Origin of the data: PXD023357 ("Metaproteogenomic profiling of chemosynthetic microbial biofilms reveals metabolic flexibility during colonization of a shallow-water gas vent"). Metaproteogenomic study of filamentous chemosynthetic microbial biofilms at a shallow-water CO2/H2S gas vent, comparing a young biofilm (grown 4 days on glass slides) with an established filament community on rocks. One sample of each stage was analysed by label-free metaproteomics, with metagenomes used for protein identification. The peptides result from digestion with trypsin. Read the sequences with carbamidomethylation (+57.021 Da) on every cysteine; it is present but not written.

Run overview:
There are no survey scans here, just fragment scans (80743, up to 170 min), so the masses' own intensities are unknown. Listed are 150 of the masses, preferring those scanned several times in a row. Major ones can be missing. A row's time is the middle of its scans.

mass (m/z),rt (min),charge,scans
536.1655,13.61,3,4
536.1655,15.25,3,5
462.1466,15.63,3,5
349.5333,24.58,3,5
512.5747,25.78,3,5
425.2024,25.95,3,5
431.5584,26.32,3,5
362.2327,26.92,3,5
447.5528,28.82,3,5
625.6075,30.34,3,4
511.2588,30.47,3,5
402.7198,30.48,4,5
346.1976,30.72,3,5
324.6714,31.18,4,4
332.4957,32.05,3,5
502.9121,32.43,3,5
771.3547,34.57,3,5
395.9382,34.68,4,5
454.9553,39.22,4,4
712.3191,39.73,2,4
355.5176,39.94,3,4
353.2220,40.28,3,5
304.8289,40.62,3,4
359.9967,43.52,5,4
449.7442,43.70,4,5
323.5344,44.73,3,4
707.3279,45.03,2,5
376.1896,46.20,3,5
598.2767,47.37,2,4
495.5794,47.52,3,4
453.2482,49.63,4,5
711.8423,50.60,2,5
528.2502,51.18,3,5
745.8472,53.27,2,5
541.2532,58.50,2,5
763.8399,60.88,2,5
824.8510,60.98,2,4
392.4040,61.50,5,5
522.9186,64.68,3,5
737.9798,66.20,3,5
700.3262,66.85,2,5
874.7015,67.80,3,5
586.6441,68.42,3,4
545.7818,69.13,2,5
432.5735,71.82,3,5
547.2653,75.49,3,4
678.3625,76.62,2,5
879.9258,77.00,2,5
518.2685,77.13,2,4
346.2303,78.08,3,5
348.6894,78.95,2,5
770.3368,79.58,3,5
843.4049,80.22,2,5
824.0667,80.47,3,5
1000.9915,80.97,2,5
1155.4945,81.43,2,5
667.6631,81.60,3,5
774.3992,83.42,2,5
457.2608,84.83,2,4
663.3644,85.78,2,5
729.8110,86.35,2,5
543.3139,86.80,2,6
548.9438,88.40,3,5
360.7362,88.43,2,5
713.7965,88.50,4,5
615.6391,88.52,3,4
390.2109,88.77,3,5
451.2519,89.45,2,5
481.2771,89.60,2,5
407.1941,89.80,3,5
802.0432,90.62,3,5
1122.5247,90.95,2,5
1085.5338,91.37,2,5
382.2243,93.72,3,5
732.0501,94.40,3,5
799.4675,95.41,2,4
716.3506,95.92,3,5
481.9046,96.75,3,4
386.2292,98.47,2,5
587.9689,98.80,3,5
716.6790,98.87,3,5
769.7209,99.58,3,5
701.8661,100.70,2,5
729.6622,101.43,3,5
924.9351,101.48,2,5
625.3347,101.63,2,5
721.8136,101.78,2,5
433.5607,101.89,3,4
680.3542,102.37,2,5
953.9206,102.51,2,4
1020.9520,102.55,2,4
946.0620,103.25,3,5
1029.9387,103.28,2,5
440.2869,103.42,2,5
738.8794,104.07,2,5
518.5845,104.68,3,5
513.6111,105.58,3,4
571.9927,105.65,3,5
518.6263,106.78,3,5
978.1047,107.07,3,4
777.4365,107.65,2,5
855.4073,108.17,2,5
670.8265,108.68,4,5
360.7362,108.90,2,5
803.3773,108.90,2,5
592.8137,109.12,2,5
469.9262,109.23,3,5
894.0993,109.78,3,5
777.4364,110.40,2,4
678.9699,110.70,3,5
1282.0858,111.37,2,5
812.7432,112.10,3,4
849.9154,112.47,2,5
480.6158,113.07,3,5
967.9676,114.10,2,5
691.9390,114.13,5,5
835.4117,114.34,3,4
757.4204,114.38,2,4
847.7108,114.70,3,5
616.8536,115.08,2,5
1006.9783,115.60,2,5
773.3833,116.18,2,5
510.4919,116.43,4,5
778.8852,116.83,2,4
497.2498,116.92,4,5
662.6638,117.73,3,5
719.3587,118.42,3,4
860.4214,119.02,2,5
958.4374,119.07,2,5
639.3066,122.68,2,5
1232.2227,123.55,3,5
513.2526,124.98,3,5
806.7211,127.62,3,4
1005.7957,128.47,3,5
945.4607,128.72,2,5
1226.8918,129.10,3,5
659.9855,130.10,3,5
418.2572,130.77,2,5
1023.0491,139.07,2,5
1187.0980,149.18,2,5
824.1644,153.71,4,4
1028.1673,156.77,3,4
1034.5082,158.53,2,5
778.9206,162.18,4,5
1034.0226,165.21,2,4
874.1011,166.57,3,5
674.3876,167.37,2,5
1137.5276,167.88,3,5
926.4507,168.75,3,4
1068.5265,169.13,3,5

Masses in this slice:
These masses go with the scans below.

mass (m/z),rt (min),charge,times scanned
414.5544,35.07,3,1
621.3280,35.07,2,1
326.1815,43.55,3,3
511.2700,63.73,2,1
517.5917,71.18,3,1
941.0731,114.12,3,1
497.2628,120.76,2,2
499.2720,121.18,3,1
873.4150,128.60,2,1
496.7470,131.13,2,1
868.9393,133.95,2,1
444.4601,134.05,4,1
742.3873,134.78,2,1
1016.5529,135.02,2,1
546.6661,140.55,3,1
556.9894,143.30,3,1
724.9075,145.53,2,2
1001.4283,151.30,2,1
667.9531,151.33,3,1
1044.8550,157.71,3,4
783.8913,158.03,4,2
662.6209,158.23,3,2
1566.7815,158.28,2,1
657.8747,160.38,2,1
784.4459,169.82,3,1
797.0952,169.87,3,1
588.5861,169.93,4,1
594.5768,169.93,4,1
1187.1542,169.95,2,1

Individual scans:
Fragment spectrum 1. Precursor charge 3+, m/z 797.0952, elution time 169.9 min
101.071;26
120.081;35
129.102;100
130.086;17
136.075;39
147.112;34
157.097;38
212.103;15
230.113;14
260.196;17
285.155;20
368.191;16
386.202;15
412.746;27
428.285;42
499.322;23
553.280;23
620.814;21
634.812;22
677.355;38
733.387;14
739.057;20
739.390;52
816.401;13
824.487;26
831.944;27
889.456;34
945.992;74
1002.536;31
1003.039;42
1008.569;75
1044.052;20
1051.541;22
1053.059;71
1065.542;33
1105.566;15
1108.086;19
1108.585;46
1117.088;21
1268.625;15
Peak labels:
y1 +K	147.11
y2 +I	260.20
y4 +PA	428.29
y5 +A	499.32
y8 +PVE	824.49
y8++	412.75
y10 +PS	1008.57
y17++	889.46
y18++ +L	945.99
y19++ +L	1002.54
y20++ +T	1053.06
y21++ +Q	1117.09
b2 +GV	157.10
b3 +Q	285.16
b4 +T	386.20
b12	1268.63
y1-NH3	130.09
y20-H2O++	1044.05
y21-H2O++	1108.09
y21-NH3++	1108.59
b4-H2O	368.19
a2	129.10
int(QT-H2O)	212.10
int(QT)	230.11
immonium Q	101.07
immonium Y	136.08
y19++ 13C	1003.04
Assignment: GVQTLLDAVVAYLPSPVEAPAIK plus a calcium ion in place of two protons (+37.947 Da), site not determined
Match probability: 0.90

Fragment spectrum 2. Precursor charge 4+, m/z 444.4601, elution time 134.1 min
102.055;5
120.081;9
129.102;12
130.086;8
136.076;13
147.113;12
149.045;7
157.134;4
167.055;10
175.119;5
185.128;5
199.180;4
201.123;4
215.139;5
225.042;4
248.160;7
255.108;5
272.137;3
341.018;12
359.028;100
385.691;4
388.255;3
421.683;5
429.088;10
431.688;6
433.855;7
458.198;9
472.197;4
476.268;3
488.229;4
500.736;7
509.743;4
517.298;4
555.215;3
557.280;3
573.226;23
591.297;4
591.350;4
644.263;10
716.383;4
Peak labels:
y1 +K	147.11
y2 +T	248.16
y4 +DL	476.27
y8++	509.74
b2 +DR	272.14
b4 +GE	458.20
b5 +D	573.23
b6 +A	644.26
y1-H2O	129.10
y1-NH3	130.09
y8-H2O++	500.74
y9-H2O++	557.28
b2-NH3	255.11
b5-H2O	555.22
immonium E	102.06
immonium Y	136.08
Assignment: DRGEDALIIYDDLTK with a calcium ion in place of two protons (+37.947 Da) (unlocalised)
Match probability: 0.90

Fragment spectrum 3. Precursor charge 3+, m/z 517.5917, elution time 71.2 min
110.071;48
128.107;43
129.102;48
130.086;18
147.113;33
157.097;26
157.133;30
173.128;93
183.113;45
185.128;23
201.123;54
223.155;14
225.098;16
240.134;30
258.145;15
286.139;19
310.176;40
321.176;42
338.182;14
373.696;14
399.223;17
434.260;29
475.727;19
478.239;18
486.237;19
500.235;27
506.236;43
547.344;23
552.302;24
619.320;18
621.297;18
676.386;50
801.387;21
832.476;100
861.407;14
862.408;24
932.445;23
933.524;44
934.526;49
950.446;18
Peak labels:
y2 +YR	338.18
y7	950.45
y7++	475.73
b2 +LA	185.13
y7-H2O	932.45
a2	157.13
immonium H	110.07
Assignment: LALADDPTYNHYR as its M+2 isotope
Match probability: 0.30

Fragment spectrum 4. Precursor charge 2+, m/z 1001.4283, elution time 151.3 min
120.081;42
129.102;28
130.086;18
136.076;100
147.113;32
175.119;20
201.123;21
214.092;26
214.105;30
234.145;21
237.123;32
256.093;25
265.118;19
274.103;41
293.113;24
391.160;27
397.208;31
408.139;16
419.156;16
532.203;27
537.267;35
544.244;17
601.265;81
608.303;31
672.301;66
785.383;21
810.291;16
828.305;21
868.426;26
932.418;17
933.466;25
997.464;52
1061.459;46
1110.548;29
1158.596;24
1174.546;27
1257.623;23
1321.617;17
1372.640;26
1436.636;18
Peak labels:
y1 +K	147.11
y2 +S	234.15
y3 +Y	397.21
y6 +SGM	672.30
y7 +I	785.38
y8 +M(ox)	932.42
y9 +E	1061.46
y10 +I	1174.55
y11 +F	1321.62
y12 +D	1436.64
b3 +GDT	274.10
b7	828.31
y1-H2O	129.10
y1-NH3	130.09
y8-CH4SO	868.43
y9-CH4SO	997.46
y10-CH4SO	1110.55
y11-CH4SO	1257.62
y12-CH4SO	1372.64
b3-H2O	256.09
b4-H2O	419.16
b7-H2O	810.29
int(IS)	201.12
int(TY-CO)	237.12
int(TY)	265.12
int(YE)	293.11
int(YED)	408.14
immonium F	120.08
immonium Y	136.08
Assignment: GDTYEDFIEM(ox)ISGMYSK
Match probability: 0.95

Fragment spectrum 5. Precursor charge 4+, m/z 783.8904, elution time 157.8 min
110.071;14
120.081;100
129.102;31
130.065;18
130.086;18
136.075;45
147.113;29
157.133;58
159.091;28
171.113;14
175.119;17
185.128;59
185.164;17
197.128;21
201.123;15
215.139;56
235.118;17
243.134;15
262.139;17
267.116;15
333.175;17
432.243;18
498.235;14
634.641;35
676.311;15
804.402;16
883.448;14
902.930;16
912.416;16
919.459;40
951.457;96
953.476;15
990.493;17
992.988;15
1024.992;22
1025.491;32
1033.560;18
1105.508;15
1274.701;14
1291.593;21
Peak labels: nothing assigned
Assignment: no reliable match

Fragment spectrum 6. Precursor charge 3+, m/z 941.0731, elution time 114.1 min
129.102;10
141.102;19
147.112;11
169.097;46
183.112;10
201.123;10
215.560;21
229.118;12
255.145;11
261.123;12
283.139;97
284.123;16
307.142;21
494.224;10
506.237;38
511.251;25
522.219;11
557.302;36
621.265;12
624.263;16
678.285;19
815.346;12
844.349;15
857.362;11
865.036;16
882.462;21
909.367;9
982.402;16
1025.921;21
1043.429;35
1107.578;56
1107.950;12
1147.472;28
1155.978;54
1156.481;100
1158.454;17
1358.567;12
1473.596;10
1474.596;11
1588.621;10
Peak labels:
y1 +K	147.11
y2 +C	307.14
y4 +AQ	506.24
y5 +N(deam)	621.27
y6 +G	678.29
y7 +H	815.35
y10 +GGN	1043.43
y10++	522.22
y11 +D	1158.45
y13 +SI	1358.57
y14 +D	1473.60
y15 +D	1588.62
y16++ +V	844.35
y18++ +FE	982.40
y19++ +S	1025.92
y21++ +PY	1155.98
y24+++ +PAN	865.04
b2 +LD	229.12
b5 +PAN	511.25
y1-H2O	129.10
y21-NH3++	1147.47
b5-NH3	494.22
a2	201.12
int(PA-CO)	141.10
int(PA)	169.10
int(PY)	261.12
int(PAN)	283.14
int(DPA)	284.12
int(PYSFE)	624.26
y21++ 13C	1156.48
y14 13C	1474.60
Assignment: LDPANPYSFEVDDSIDGGNHGN(deam)AQCK
Match probability: 0.95

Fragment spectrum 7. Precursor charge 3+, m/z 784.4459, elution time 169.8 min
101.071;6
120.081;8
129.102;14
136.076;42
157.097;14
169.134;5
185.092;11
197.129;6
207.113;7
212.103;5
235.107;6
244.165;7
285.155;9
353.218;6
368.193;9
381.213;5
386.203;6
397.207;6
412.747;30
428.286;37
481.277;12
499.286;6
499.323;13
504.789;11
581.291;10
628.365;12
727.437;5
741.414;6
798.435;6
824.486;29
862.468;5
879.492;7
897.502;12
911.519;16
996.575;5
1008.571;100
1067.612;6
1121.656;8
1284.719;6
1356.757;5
Compared with scan 1, the neutral mass is about 37.95 Da lighter. Shared peaks include scan 1's b2, b3, b4, y4, y5, y8, y8++ and y10.
Peak labels:
y4	428.29
y5 +A	499.32
y6 +E	628.37
y7 +V	727.44
y8 +P	824.49
y8++	412.75
y9 +S	911.52
y10 +P	1008.57
y10++	504.79
y11 +L	1121.66
y12 +Y	1284.72
b2 +GV	157.10
b3 +Q	285.16
b4 +T	386.20
b5 +L	499.29
b8 +LDA	798.44
b9 +V	897.50
b10 +V	996.58
b11 +A	1067.61
b4-H2O	368.19
b5-H2O	481.28
b9-H2O	879.49
a2	129.10
int(PV-CO)	169.13
int(PS)	185.09
int(PV)	197.13
int(AY-CO)	207.11
int(AY)	235.11
int(APAI)	353.22
int(PSPV)	381.21
int(PVEA)	397.21
int(PSPVEA)	581.29
immonium Q	101.07
immonium Y	136.08
Assignment: GVQTLLDAVVAYLPSPVEAPAIK
Match probability: 0.99

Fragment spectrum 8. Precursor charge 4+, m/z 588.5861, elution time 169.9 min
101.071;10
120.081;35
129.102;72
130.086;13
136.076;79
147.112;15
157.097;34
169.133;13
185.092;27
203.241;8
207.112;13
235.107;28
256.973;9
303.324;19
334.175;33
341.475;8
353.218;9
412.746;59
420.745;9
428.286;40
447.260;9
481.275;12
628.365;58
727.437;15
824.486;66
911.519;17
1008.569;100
The same neutral mass as scan 7, in a different charge state and at about the same time. The peaks in common include that scan's b2, y4, y6, y7, y8, y8++, y9 and y10.
Peak labels:
y1 +K	147.11
y4 +PAI	428.29
y6 +EA	628.37
y7 +V	727.44
y8 +P	824.49
y8++	412.75
y9 +S	911.52
y10 +P	1008.57
b2 +GV	157.10
y1-NH3	130.09
y9-H2O++	447.26
b5-H2O	481.28
a2	129.10
int(PS)	185.09
int(AY-CO)	207.11
int(AY)	235.11
int(VAY)	334.18
int(APAI)	353.22
immonium Q	101.07
immonium Y	136.08
Assignment: GVQTLLDAVVAYLPSPVEAPAIK
Match probability: 0.90

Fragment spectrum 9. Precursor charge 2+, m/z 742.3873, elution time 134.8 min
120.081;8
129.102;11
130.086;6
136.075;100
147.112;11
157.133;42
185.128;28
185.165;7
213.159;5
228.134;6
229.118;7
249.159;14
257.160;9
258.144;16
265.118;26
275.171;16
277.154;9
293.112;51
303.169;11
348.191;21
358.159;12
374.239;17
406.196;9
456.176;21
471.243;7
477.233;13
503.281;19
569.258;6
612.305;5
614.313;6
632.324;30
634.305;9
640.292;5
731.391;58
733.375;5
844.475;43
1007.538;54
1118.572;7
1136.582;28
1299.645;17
Peak labels:
y1 +K	147.11
y2 +Q	275.17
y3 +V	374.24
y4 +E	503.28
y5 +E	632.32
y6 +V	731.39
y7 +I	844.48
y8 +Y	1007.54
y9 +E	1136.58
y10 +Y	1299.65
b2 +AL	185.13
b3 +Y	348.19
b4 +E	477.23
b5 +Y	640.29
y1-H2O	129.10
y1-NH3	130.09
y2-H2O	257.16
y2-NH3	258.14
y5-H2O	614.31
y9-H2O	1118.57
a2	157.13
a5	612.31
p-H2O++	733.38
int(IV-CO)	185.17
int(IV)	213.16
int(VQ)	228.13
int(VE)	229.12
int(LY-CO)	249.16
int(YE-CO)	265.12
int(LY)	277.15
int(YE)	293.11
int(VEE)	358.16
int(LYE)	406.20
int(YEY)	456.18
int(IVEE)	471.24
int(LYEY)	569.26
immonium Y	136.08
Assignment: ALYEYIVEEVQK
Match probability: 0.99

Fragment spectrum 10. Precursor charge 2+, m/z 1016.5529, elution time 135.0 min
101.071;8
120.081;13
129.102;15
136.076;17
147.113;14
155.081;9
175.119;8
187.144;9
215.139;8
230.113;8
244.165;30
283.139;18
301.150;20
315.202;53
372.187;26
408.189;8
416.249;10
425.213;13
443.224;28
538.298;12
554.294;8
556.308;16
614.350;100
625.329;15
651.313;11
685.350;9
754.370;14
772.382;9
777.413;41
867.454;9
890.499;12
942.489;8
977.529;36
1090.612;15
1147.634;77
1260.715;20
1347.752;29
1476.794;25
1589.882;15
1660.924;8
Peak labels: nothing assigned
Assignment: no confident match

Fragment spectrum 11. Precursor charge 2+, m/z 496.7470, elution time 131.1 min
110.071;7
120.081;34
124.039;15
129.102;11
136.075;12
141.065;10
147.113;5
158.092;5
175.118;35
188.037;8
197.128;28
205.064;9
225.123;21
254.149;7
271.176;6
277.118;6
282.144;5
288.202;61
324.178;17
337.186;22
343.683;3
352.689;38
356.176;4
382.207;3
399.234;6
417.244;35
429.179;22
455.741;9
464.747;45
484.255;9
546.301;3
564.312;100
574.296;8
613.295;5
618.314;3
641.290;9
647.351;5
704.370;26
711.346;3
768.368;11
Peak labels:
y1 +R	175.12
y2 +L	288.20
y3 +E	417.24
y4 +F	564.31
y5 +M(ox)	711.35
y5++	356.18
y6 +G	768.37
b2 +(pyro)-QL	225.12
b3 +G	282.14
b4 +M(ox)	429.18
y1-NH3	158.09
y2-NH3	271.18
y3-H2O	399.23
y4-H2O	546.30
y5-CH4SO	647.35
y5-CH4SO++	324.18
y6-CH4SO	704.37
b6-CH4SO	641.29
a2	197.13
a3	254.15
p-CH4SO++	464.75
int(GM(ox))	205.06
int(FE)	277.12
immonium F	120.08
Assignment: (pyro)-QLGM(ox)FELR
Match probability: 0.99

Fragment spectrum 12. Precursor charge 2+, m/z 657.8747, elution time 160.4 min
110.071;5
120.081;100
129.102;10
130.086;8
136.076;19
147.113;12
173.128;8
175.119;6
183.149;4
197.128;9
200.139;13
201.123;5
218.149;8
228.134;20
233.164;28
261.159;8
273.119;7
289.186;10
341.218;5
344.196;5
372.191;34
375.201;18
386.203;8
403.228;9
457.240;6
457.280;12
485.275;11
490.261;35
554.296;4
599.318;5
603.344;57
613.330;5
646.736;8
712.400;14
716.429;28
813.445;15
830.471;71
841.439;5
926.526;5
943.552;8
Peak labels:
y1 +K	147.11
y2 +A	218.15
y3 +A	289.19
y4 +N	403.23
y5 +S	490.26
y6 +L	603.34
y7 +L	716.43
y8 +N	830.47
y9 +I	943.55
b3 +(pyro)-QIF	372.19
b4 +I	485.28
b5 +N	599.32
b6 +L	712.40
y1-H2O	129.10
y1-NH3	130.09
y2-H2O	200.14
y2-NH3	201.12
y4-NH3	386.20
y8-NH3	813.45
y9-NH3	926.53
a2	197.13
a3	344.20
a4	457.28
int(IN)	228.13
int(IF-CO)	233.16
int(IF)	261.16
int(SNA)	273.12
int(INL)	341.22
int(FIN)	375.20
immonium F	120.08
Assignment: (pyro)-QIFINLLSNAAK
Match probability: 0.99

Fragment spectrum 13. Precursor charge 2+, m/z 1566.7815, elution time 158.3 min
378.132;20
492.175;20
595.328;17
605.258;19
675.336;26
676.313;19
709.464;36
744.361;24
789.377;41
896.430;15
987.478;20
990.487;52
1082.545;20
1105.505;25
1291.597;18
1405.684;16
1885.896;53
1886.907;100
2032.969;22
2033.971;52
Peak labels: nothing assigned
Assignment: none found

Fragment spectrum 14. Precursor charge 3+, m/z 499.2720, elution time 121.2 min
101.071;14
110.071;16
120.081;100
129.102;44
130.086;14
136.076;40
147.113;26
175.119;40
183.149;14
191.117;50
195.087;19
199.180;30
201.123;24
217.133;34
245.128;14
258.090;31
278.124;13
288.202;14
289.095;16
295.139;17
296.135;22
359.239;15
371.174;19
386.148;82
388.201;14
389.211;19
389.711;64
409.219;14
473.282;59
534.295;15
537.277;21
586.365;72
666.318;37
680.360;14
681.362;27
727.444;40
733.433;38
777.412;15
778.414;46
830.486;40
Peak labels:
y1 +R	175.12
y2 +L	288.20
y3 +A	359.24
y4 +N	473.28
y5 +L	586.37
y6 +F	733.43
y7 +P	830.49
b2 +GH	195.09
b3 +T	296.14
b4 +L	409.22
b5 +Q	537.28
b6 +E	666.32
b3-H2O	278.12
int(PF-CO)	217.13
int(PF)	245.13
immonium Q	101.07
immonium H	110.07
immonium F	120.08
Assignment: GHTLQEPFLNALR
Match probability: 0.99

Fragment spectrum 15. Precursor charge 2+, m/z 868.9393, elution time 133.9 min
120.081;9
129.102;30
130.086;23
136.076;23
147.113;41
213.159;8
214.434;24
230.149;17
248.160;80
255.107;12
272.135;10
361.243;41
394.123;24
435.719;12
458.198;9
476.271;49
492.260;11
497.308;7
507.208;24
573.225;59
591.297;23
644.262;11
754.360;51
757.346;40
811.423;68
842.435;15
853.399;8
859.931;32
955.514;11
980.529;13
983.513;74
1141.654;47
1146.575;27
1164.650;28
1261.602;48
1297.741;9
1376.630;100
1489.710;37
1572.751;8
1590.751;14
Relative to scan 2, the neutral mass is about 37.95 Da lighter. Shared peaks include that scan's b2, b4, b5, b6, y1, y2 and y4.
Peak labels:
y1 +K	147.11
y2 +T	248.16
y3 +L	361.24
y4 +D	476.27
y5 +D	591.30
y6 +Y	754.36
y8 +II	980.53
y10 +AL	1164.65
y14++	811.42
b2 +DR	272.14
b4 +GE	458.20
b5 +D	573.23
b6 +A	644.26
b7 +L	757.35
b8++ +I	435.72
b9 +I	983.51
b9++	492.26
b10 +Y	1146.58
b11 +D	1261.60
b12 +D	1376.63
b13 +L	1489.71
b14 +T	1590.75
y1-H2O	129.10
y1-NH3	130.09
y2-H2O	230.15
b2-NH3	255.11
b8-NH3	853.40
b14-H2O	1572.75
a9	955.51
p-H2O++	859.93
int(YDD)	394.12
int(IYDD)	507.21
immonium Y	136.08
Assignment: DRGEDALIIYDDLTK
Match probability: 0.99

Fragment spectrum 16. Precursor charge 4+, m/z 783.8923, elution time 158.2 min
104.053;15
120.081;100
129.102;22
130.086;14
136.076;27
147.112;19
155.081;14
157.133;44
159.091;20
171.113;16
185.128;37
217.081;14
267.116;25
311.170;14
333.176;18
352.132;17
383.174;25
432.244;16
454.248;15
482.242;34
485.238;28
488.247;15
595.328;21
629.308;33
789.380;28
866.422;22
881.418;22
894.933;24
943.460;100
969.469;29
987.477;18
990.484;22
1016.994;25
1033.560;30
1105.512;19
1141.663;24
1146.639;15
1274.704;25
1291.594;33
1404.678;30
Peak labels: nothing assigned
Assignment: unassigned

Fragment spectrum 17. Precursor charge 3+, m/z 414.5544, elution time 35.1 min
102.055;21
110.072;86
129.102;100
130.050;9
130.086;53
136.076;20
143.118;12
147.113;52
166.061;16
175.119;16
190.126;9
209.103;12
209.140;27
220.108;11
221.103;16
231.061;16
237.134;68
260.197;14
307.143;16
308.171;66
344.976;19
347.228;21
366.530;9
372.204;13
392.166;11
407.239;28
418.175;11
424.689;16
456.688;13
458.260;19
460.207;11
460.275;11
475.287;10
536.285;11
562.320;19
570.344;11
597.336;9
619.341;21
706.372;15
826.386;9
Peak labels:
y1 +K	147.11
y2 +L	260.20
y3 +S	347.23
y4 +Q	475.29
y5 +S	562.32
y6 +G	619.34
y7 +S	706.37
b2 +VH	237.13
b3 +A	308.17
b4 +V	407.24
b5 +E	536.29
y1-H2O	129.10
y1-NH3	130.09
y4-NH3	458.26
a2	209.14
int(HA)	209.10
immonium E	102.06
immonium H	110.07
Assignment: VHAVESGSQSLK
Match probability: 0.99

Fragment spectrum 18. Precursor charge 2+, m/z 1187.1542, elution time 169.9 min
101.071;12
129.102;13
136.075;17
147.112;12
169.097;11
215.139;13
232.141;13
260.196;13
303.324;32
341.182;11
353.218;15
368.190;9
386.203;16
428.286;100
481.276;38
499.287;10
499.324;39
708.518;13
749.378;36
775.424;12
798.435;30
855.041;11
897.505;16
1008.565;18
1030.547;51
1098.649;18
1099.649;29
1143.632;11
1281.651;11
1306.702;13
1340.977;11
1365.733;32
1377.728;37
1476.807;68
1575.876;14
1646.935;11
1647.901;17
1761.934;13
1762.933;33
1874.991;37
Against scan 7, this peptide measures about 21.98 Da heavier. The peaks in common include that scan's b4, b5, b8, b9, y4 and y5. Moved by the same mass: that scan's y10 to 1030.55, y11 to 1143.63, y12 to 1306.70.
Peak labels:
y1 +K	147.11
y2 +I	260.20
y4 +PA	428.29
y5 +A	499.32
y10	1030.55
y11 +L	1143.63
y12 +Y	1306.70
y13 +A	1377.73
y14 +V	1476.81
y15 +V	1575.88
y17 +DA	1761.93
b4	386.20
b5 +L	499.29
b8 +LDA	798.44
b9 +V	897.51
b18	1874.99
b4-H2O	368.19
b5-H2O	481.28
a2	129.10
int(AP)	169.10
int(TL)	215.14
int(APAI)	353.22
immonium Q	101.07
immonium Y	136.08
Assignment: GVQTLLDAVVAYLPSPVEAPAIK with a sodium ion in place of a proton (+21.982 Da) (unlocalised)
Match probability: 0.90

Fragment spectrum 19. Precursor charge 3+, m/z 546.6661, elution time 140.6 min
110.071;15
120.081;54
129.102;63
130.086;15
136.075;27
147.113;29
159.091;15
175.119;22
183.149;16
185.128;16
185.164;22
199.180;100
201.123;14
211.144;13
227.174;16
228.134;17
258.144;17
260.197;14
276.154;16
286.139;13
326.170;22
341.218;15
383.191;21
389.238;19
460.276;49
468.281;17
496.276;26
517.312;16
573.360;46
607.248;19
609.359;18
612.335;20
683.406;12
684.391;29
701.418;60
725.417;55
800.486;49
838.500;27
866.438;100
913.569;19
Peak labels:
y1 +K	147.11
y2 +E	276.15
y3 +L	389.24
y4 +A	460.28
y5 +I	573.36
y6 +Q	701.42
y7 +V	800.49
y8 +L	913.57
b6	612.34
b7 +I	725.42
b8 +L	838.50
y1-H2O	129.10
y1-NH3	130.09
y2-H2O	258.14
y6-H2O	683.41
y6-NH3	684.39
int(PL-CO)	183.15
int(IA)	185.13
int(IL-CO)	199.18
int(PL)	211.14
int(IL)	227.17
int(VQ)	228.13
int(LDG)	286.14
int(PLD)	326.17
int(LVQ)	341.22
int(PLDG)	383.19
int(PLDGI)	496.28
int(PLDGIL)	609.36
Assignment: TKPLDGILVQIALEK
Match probability: 0.99

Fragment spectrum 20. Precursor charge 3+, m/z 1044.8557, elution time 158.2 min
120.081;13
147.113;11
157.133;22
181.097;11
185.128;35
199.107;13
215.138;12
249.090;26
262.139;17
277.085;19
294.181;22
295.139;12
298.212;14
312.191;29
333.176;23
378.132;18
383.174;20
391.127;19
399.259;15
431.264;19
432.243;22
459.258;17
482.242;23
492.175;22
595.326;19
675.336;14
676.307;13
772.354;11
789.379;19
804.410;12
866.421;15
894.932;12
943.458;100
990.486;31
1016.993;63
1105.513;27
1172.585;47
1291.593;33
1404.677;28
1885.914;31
Peak labels: nothing assigned
Assignment: unidentified

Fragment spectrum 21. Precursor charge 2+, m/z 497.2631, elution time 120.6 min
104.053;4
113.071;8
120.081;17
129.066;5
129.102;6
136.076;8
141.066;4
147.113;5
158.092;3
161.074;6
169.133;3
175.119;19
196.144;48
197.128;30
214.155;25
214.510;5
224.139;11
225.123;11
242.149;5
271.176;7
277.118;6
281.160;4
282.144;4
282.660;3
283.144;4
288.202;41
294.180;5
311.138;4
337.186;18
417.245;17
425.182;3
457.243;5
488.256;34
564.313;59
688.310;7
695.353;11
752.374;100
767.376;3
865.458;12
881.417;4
Relative to scan 11, this peptide measures about 1.03 Da heavier. Recurring here: that scan's y1, y2, y3 and y4.
Peak labels:
y1 +R	175.12
y2 +L	288.20
y3 +E	417.25
y4 +F	564.31
y4++	282.66
y5 +M	695.35
y6 +G	752.37
y7 +L	865.46
b2 +QL	242.15
y1-NH3	158.09
b2-H2O	224.14
b2-NH3	225.12
b3-H2O	281.16
b3-NH3	282.14
b6-H2O	688.31
a2	214.16
a3	271.18
p-H2O++	488.26
int(FE)	277.12
immonium M	104.05
immonium F	120.08
Assignment: QLGMFELR
Match probability: 0.99

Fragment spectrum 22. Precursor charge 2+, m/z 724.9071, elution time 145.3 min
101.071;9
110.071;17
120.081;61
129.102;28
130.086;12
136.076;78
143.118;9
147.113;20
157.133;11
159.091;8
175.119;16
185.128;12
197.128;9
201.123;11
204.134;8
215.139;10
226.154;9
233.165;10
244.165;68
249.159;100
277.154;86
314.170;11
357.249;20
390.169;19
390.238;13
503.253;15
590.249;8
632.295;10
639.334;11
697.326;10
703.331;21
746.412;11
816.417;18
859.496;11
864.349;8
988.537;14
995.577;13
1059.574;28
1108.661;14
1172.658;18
Peak labels:
y1 +K	147.11
y2 +P	244.17
y3 +I	357.25
y6 +M(ox)EI	746.41
y7 +I	859.50
y8 +E	988.54
y9 +A	1059.57
y10 +L	1172.66
b2 +IY	277.15
b3 +L	390.24
y1-H2O	129.10
y1-NH3	130.09
y2-H2O	226.15
y9-CH4SO	995.58
y10-CH4SO	1108.66
a2	249.16
int(LA-CO)	157.13
int(LA)	185.13
int(LAE)	314.17
int(EIM(ox))	390.17
int(IM(ox)EI)	503.25
immonium Y	136.08
Assignment: IYLAEIM(ox)EIIPK
Match probability: 0.99

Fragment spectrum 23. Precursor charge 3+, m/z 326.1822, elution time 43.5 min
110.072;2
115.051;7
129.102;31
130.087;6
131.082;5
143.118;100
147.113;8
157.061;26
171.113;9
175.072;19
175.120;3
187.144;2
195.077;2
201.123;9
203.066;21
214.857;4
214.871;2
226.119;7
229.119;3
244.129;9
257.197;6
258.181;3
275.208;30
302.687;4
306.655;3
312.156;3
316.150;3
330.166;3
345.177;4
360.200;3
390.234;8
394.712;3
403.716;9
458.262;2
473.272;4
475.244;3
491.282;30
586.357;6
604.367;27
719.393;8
Peak labels:
y1 +K	147.11
y2 +K	275.21
y3 +D	390.23
y4 +T	491.28
y5 +L	604.37
y5++	302.69
y6 +D	719.39
y6++	360.20
y7++ +S	403.72
b2 +GI	171.11
y1-H2O	129.10
y1-NH3	130.09
y2-H2O	257.20
y2-NH3	258.18
y4-H2O	473.27
y5-H2O	586.36
y7-H2O++	394.71
a2	143.12
int(SD-CO)	175.07
int(IS)	201.12
int(SD)	203.07
int(DL)	229.12
int(DK)	244.13
int(DLT-H2O)	312.16
int(ISD)	316.15
int(DLT)	330.17
int(TDK)	345.18
int(LTDK)	458.26
Assignment: GISDLTDKK
Match probability: 0.99

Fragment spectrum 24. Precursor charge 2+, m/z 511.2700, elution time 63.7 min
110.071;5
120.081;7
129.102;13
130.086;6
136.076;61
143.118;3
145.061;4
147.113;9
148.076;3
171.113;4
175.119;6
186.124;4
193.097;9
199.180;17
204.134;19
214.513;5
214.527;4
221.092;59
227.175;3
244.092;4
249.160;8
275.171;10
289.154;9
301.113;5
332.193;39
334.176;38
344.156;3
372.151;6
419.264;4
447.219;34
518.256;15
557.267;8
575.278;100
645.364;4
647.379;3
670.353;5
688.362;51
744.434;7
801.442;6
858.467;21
Peak labels:
y1 +K	147.11
y2 +G	204.13
y3 +A	275.17
y4 +G	332.19
y5 +N(deam)	447.22
y6 +A	518.26
y7 +G	575.28
y8 +I	688.36
y9 +L	801.44
y10 +G	858.47
b2 +YG	221.09
b3 +L	334.18
y1-H2O	129.10
y1-NH3	130.09
y2-H2O	186.12
a2	193.10
int(GL-CO)	143.12
int(GL)	171.11
int(LI-CO)	199.18
int(LI)	227.18
int(GAN(deam))	244.09
int(GAN(deam)G)	301.11
immonium Y	136.08
Assignment: YGLIGAN(deam)GAGK
Match probability: 0.99

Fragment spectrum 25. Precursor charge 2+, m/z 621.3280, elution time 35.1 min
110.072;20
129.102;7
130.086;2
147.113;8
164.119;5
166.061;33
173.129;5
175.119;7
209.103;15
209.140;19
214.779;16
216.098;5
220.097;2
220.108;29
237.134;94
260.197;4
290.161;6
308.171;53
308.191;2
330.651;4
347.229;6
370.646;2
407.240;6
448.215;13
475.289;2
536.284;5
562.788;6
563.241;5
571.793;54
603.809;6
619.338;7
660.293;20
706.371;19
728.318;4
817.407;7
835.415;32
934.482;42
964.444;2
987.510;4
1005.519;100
Same neutral mass as scan 17, in a different charge state and at about the same time. Shared peaks include scan 17's b4, b5, y1, y2, y3, y4, y6 and y7.
Peak labels:
y1 +K	147.11
y2 +L	260.20
y3 +S	347.23
y4 +Q	475.29
y6 +GS	619.34
y7 +S	706.37
y8 +E	835.42
y9 +V	934.48
y10 +A	1005.52
y11++ +H	571.79
b2 +VH	237.13
b3 +A	308.17
b4 +V	407.24
b5 +E	536.28
b9++	448.22
y1-H2O	129.10
y1-NH3	130.09
y8-H2O	817.41
y10-H2O	987.51
y11-H2O++	562.79
b3-H2O	290.16
b10-H2O	964.44
a2	209.14
int(HA)	209.10
int(SQ)	216.10
immonium H	110.07
Assignment: VHAVESGSQSLK
Match probability: 0.99

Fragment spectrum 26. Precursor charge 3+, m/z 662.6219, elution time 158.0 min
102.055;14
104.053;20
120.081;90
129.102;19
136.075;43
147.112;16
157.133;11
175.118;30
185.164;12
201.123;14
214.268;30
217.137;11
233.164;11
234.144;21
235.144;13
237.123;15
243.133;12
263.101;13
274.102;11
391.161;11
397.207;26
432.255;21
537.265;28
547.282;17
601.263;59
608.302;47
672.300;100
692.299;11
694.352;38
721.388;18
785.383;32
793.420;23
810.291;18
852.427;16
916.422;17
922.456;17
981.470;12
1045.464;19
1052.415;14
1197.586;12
Against scan 4, this peptide measures about 16.00 Da lighter. The peaks in common include that scan's b3, y1, y2, y3, y6 and y7. Shifted by that mass: scan 4's y8 to 916.42, y9 to 1045.46.
Peak labels:
y1 +K	147.11
y2 +S	234.14
y3 +Y	397.21
y6 +SGM	672.30
y7 +I	785.38
y8 +M	916.42
y9 +E	1045.46
b3 +GDT	274.10
y1-H2O	129.10
b7-H2O	810.29
b9-H2O	1052.42
int(IS)	201.12
int(IE)	243.13
int(DF)	263.10
immonium E	102.06
immonium M	104.05
immonium F	120.08
immonium Y	136.08
Assignment: GDTYEDFIEMISGMYSK
Match probability: 0.99

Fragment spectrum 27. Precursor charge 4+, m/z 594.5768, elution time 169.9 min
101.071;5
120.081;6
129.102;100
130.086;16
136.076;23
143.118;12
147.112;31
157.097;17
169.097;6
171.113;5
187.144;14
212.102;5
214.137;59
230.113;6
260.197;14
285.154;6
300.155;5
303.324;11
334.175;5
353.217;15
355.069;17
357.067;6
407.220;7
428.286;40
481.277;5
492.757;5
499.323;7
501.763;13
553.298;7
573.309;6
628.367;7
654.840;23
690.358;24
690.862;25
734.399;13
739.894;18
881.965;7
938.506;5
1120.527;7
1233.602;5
Peak labels:
y1 +K	147.11
y2 +I	260.20
y4 +PA	428.29
y5 +A	499.32
y11++	573.31
y12++ +Y	654.84
y13++ +A	690.36
y14++ +V	739.89
b2 +GV	157.10
b3 +Q	285.15
y1-NH3	130.09
b5-H2O	481.28
a2	129.10
int(AV-CO)	143.12
int(AP)	169.10
int(AV)	171.11
int(QT-H2O)	212.10
int(QT)	230.11
int(LDA)	300.16
int(VAY)	334.18
int(APAI)	353.22
immonium Q	101.07
immonium Y	136.08
y13++ 13C	690.86
Assignment: GVQTLLDAVVAYLPSPVEAPAIK plus an aluminium ion in place of three protons (+23.958 Da), site not determined
Match probability: 0.40

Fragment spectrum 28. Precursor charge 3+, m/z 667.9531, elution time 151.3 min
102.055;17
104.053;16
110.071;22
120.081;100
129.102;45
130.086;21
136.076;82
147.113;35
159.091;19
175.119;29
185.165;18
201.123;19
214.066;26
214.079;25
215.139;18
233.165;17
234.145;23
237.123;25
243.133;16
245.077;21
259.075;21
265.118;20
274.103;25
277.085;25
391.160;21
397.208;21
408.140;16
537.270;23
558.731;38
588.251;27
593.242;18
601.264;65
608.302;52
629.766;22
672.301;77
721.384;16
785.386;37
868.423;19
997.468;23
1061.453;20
Same neutral mass as scan 4, at another charge and at about the same time. Shared peaks include that scan's b3, y1, y2, y3, y6, y7 and y9.
Peak labels:
y1 +K	147.11
y2 +S	234.15
y3 +Y	397.21
y6 +SGM	672.30
y7 +I	785.39
y9 +EM(ox)	1061.45
b3 +GDT	274.10
y1-H2O	129.10
y1-NH3	130.09
y8-CH4SO	868.42
y9-CH4SO	997.47
int(YED)	408.14
immonium E	102.06
immonium M	104.05
immonium F	120.08
immonium Y	136.08
Assignment: GDTYEDFIEM(ox)ISGMYSK
Match probability: 0.90

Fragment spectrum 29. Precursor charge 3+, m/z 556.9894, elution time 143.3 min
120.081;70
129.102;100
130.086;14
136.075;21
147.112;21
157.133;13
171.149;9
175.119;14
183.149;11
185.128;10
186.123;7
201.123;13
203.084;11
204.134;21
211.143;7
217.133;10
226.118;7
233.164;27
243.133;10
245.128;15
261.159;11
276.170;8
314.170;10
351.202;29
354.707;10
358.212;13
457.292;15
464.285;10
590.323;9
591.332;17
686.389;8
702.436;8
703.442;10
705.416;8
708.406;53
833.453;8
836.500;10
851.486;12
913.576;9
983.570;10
Peak labels:
y1 +K	147.11
y2 +G	204.13
y3 +F	351.20
y4 +I	464.29
y6 +PF	708.41
y6++	354.71
y7 +K	836.50
y8 +F	983.57
y12++	705.42
b6	686.39
b7 +F	833.45
y1-H2O	129.10
y1-NH3	130.09
y2-H2O	186.12
int(ALE)	314.17
int(PFI)	358.21
immonium F	120.08
Assignment: KMALELFKPFIFGK
Match probability: 0.99

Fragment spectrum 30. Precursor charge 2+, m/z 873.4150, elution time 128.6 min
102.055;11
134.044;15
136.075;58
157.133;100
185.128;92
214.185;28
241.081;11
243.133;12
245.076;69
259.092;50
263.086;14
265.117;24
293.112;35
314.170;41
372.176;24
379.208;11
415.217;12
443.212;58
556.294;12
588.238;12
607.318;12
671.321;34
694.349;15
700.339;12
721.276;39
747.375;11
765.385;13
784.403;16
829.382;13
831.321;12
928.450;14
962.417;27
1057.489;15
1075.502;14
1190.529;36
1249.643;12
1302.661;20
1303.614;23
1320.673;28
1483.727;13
Peak labels:
y1 +D	134.04
y2 +E	263.09
y6	721.28
y8 +LQ	962.42
y9 +I	1075.50
y10 +D	1190.53
y11 +I	1303.61
b2 +AL	185.13
b3 +E	314.17
b4 +E	443.21
b5 +I	556.29
b6 +D	671.32
b7 +I	784.40
b11	1249.64
b12 +A	1320.67
b13 +Y	1483.73
y2-H2O	245.08
y7-H2O	831.32
y9-H2O	1057.49
y14-NH3++	829.38
b12-H2O	1302.66
a2	157.13
a4	415.22
int(EE-H2O)	241.08
int(LE)	243.13
int(EE)	259.09
int(YE-CO)	265.12
int(YE)	293.11
int(LEE)	372.18
int(LQH)	379.21
immonium E	102.06
immonium Y	136.08
Assignment: ALEEIDILQHSAYED
Match probability: 0.99

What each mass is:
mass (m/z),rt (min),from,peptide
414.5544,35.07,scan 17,VHAVESGSQSLK
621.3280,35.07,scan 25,VHAVESGSQSLK
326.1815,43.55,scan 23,GISDLTDKK
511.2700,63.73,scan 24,YGLIGAN(deam)GAGK
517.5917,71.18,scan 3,LALADDPTYNHYR as its M+2 isotope (only a guess)
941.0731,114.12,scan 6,LDPANPYSFEVDDSIDGGNHGN(deam)AQCK
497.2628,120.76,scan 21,QLGMFELR
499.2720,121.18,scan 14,GHTLQEPFLNALR
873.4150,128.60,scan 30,ALEEIDILQHSAYED
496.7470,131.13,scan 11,(pyro)-QLGM(ox)FELR
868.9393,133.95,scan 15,DRGEDALIIYDDLTK
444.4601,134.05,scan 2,"DRGEDALIIYDDLTK plus a calcium ion in place of two protons (+37.947 Da), site not determined"
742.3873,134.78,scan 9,ALYEYIVEEVQK
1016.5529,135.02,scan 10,no label
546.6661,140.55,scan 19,TKPLDGILVQIALEK
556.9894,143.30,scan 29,KMALELFKPFIFGK
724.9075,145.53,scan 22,IYLAEIM(ox)EIIPK
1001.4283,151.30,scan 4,GDTYEDFIEM(ox)ISGMYSK
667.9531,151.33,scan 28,GDTYEDFIEM(ox)ISGMYSK
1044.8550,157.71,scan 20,no label
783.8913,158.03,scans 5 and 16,no label
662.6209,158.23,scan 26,GDTYEDFIEMISGMYSK
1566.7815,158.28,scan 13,no label
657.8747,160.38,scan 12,(pyro)-QIFINLLSNAAK
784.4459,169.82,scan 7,GVQTLLDAVVAYLPSPVEAPAIK
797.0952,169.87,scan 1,"GVQTLLDAVVAYLPSPVEAPAIK, carrying a calcium ion in place of two protons (+37.947 Da) at an undetermined site"
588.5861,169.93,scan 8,GVQTLLDAVVAYLPSPVEAPAIK
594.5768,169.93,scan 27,GVQTLLDAVVAYLPSPVEAPAIK with an aluminium ion in place of three protons (+23.958 Da); the site is not settled (only a guess)
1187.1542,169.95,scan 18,GVQTLLDAVVAYLPSPVEAPAIK + a sodium ion in place of a proton (+21.982 Da) (site open)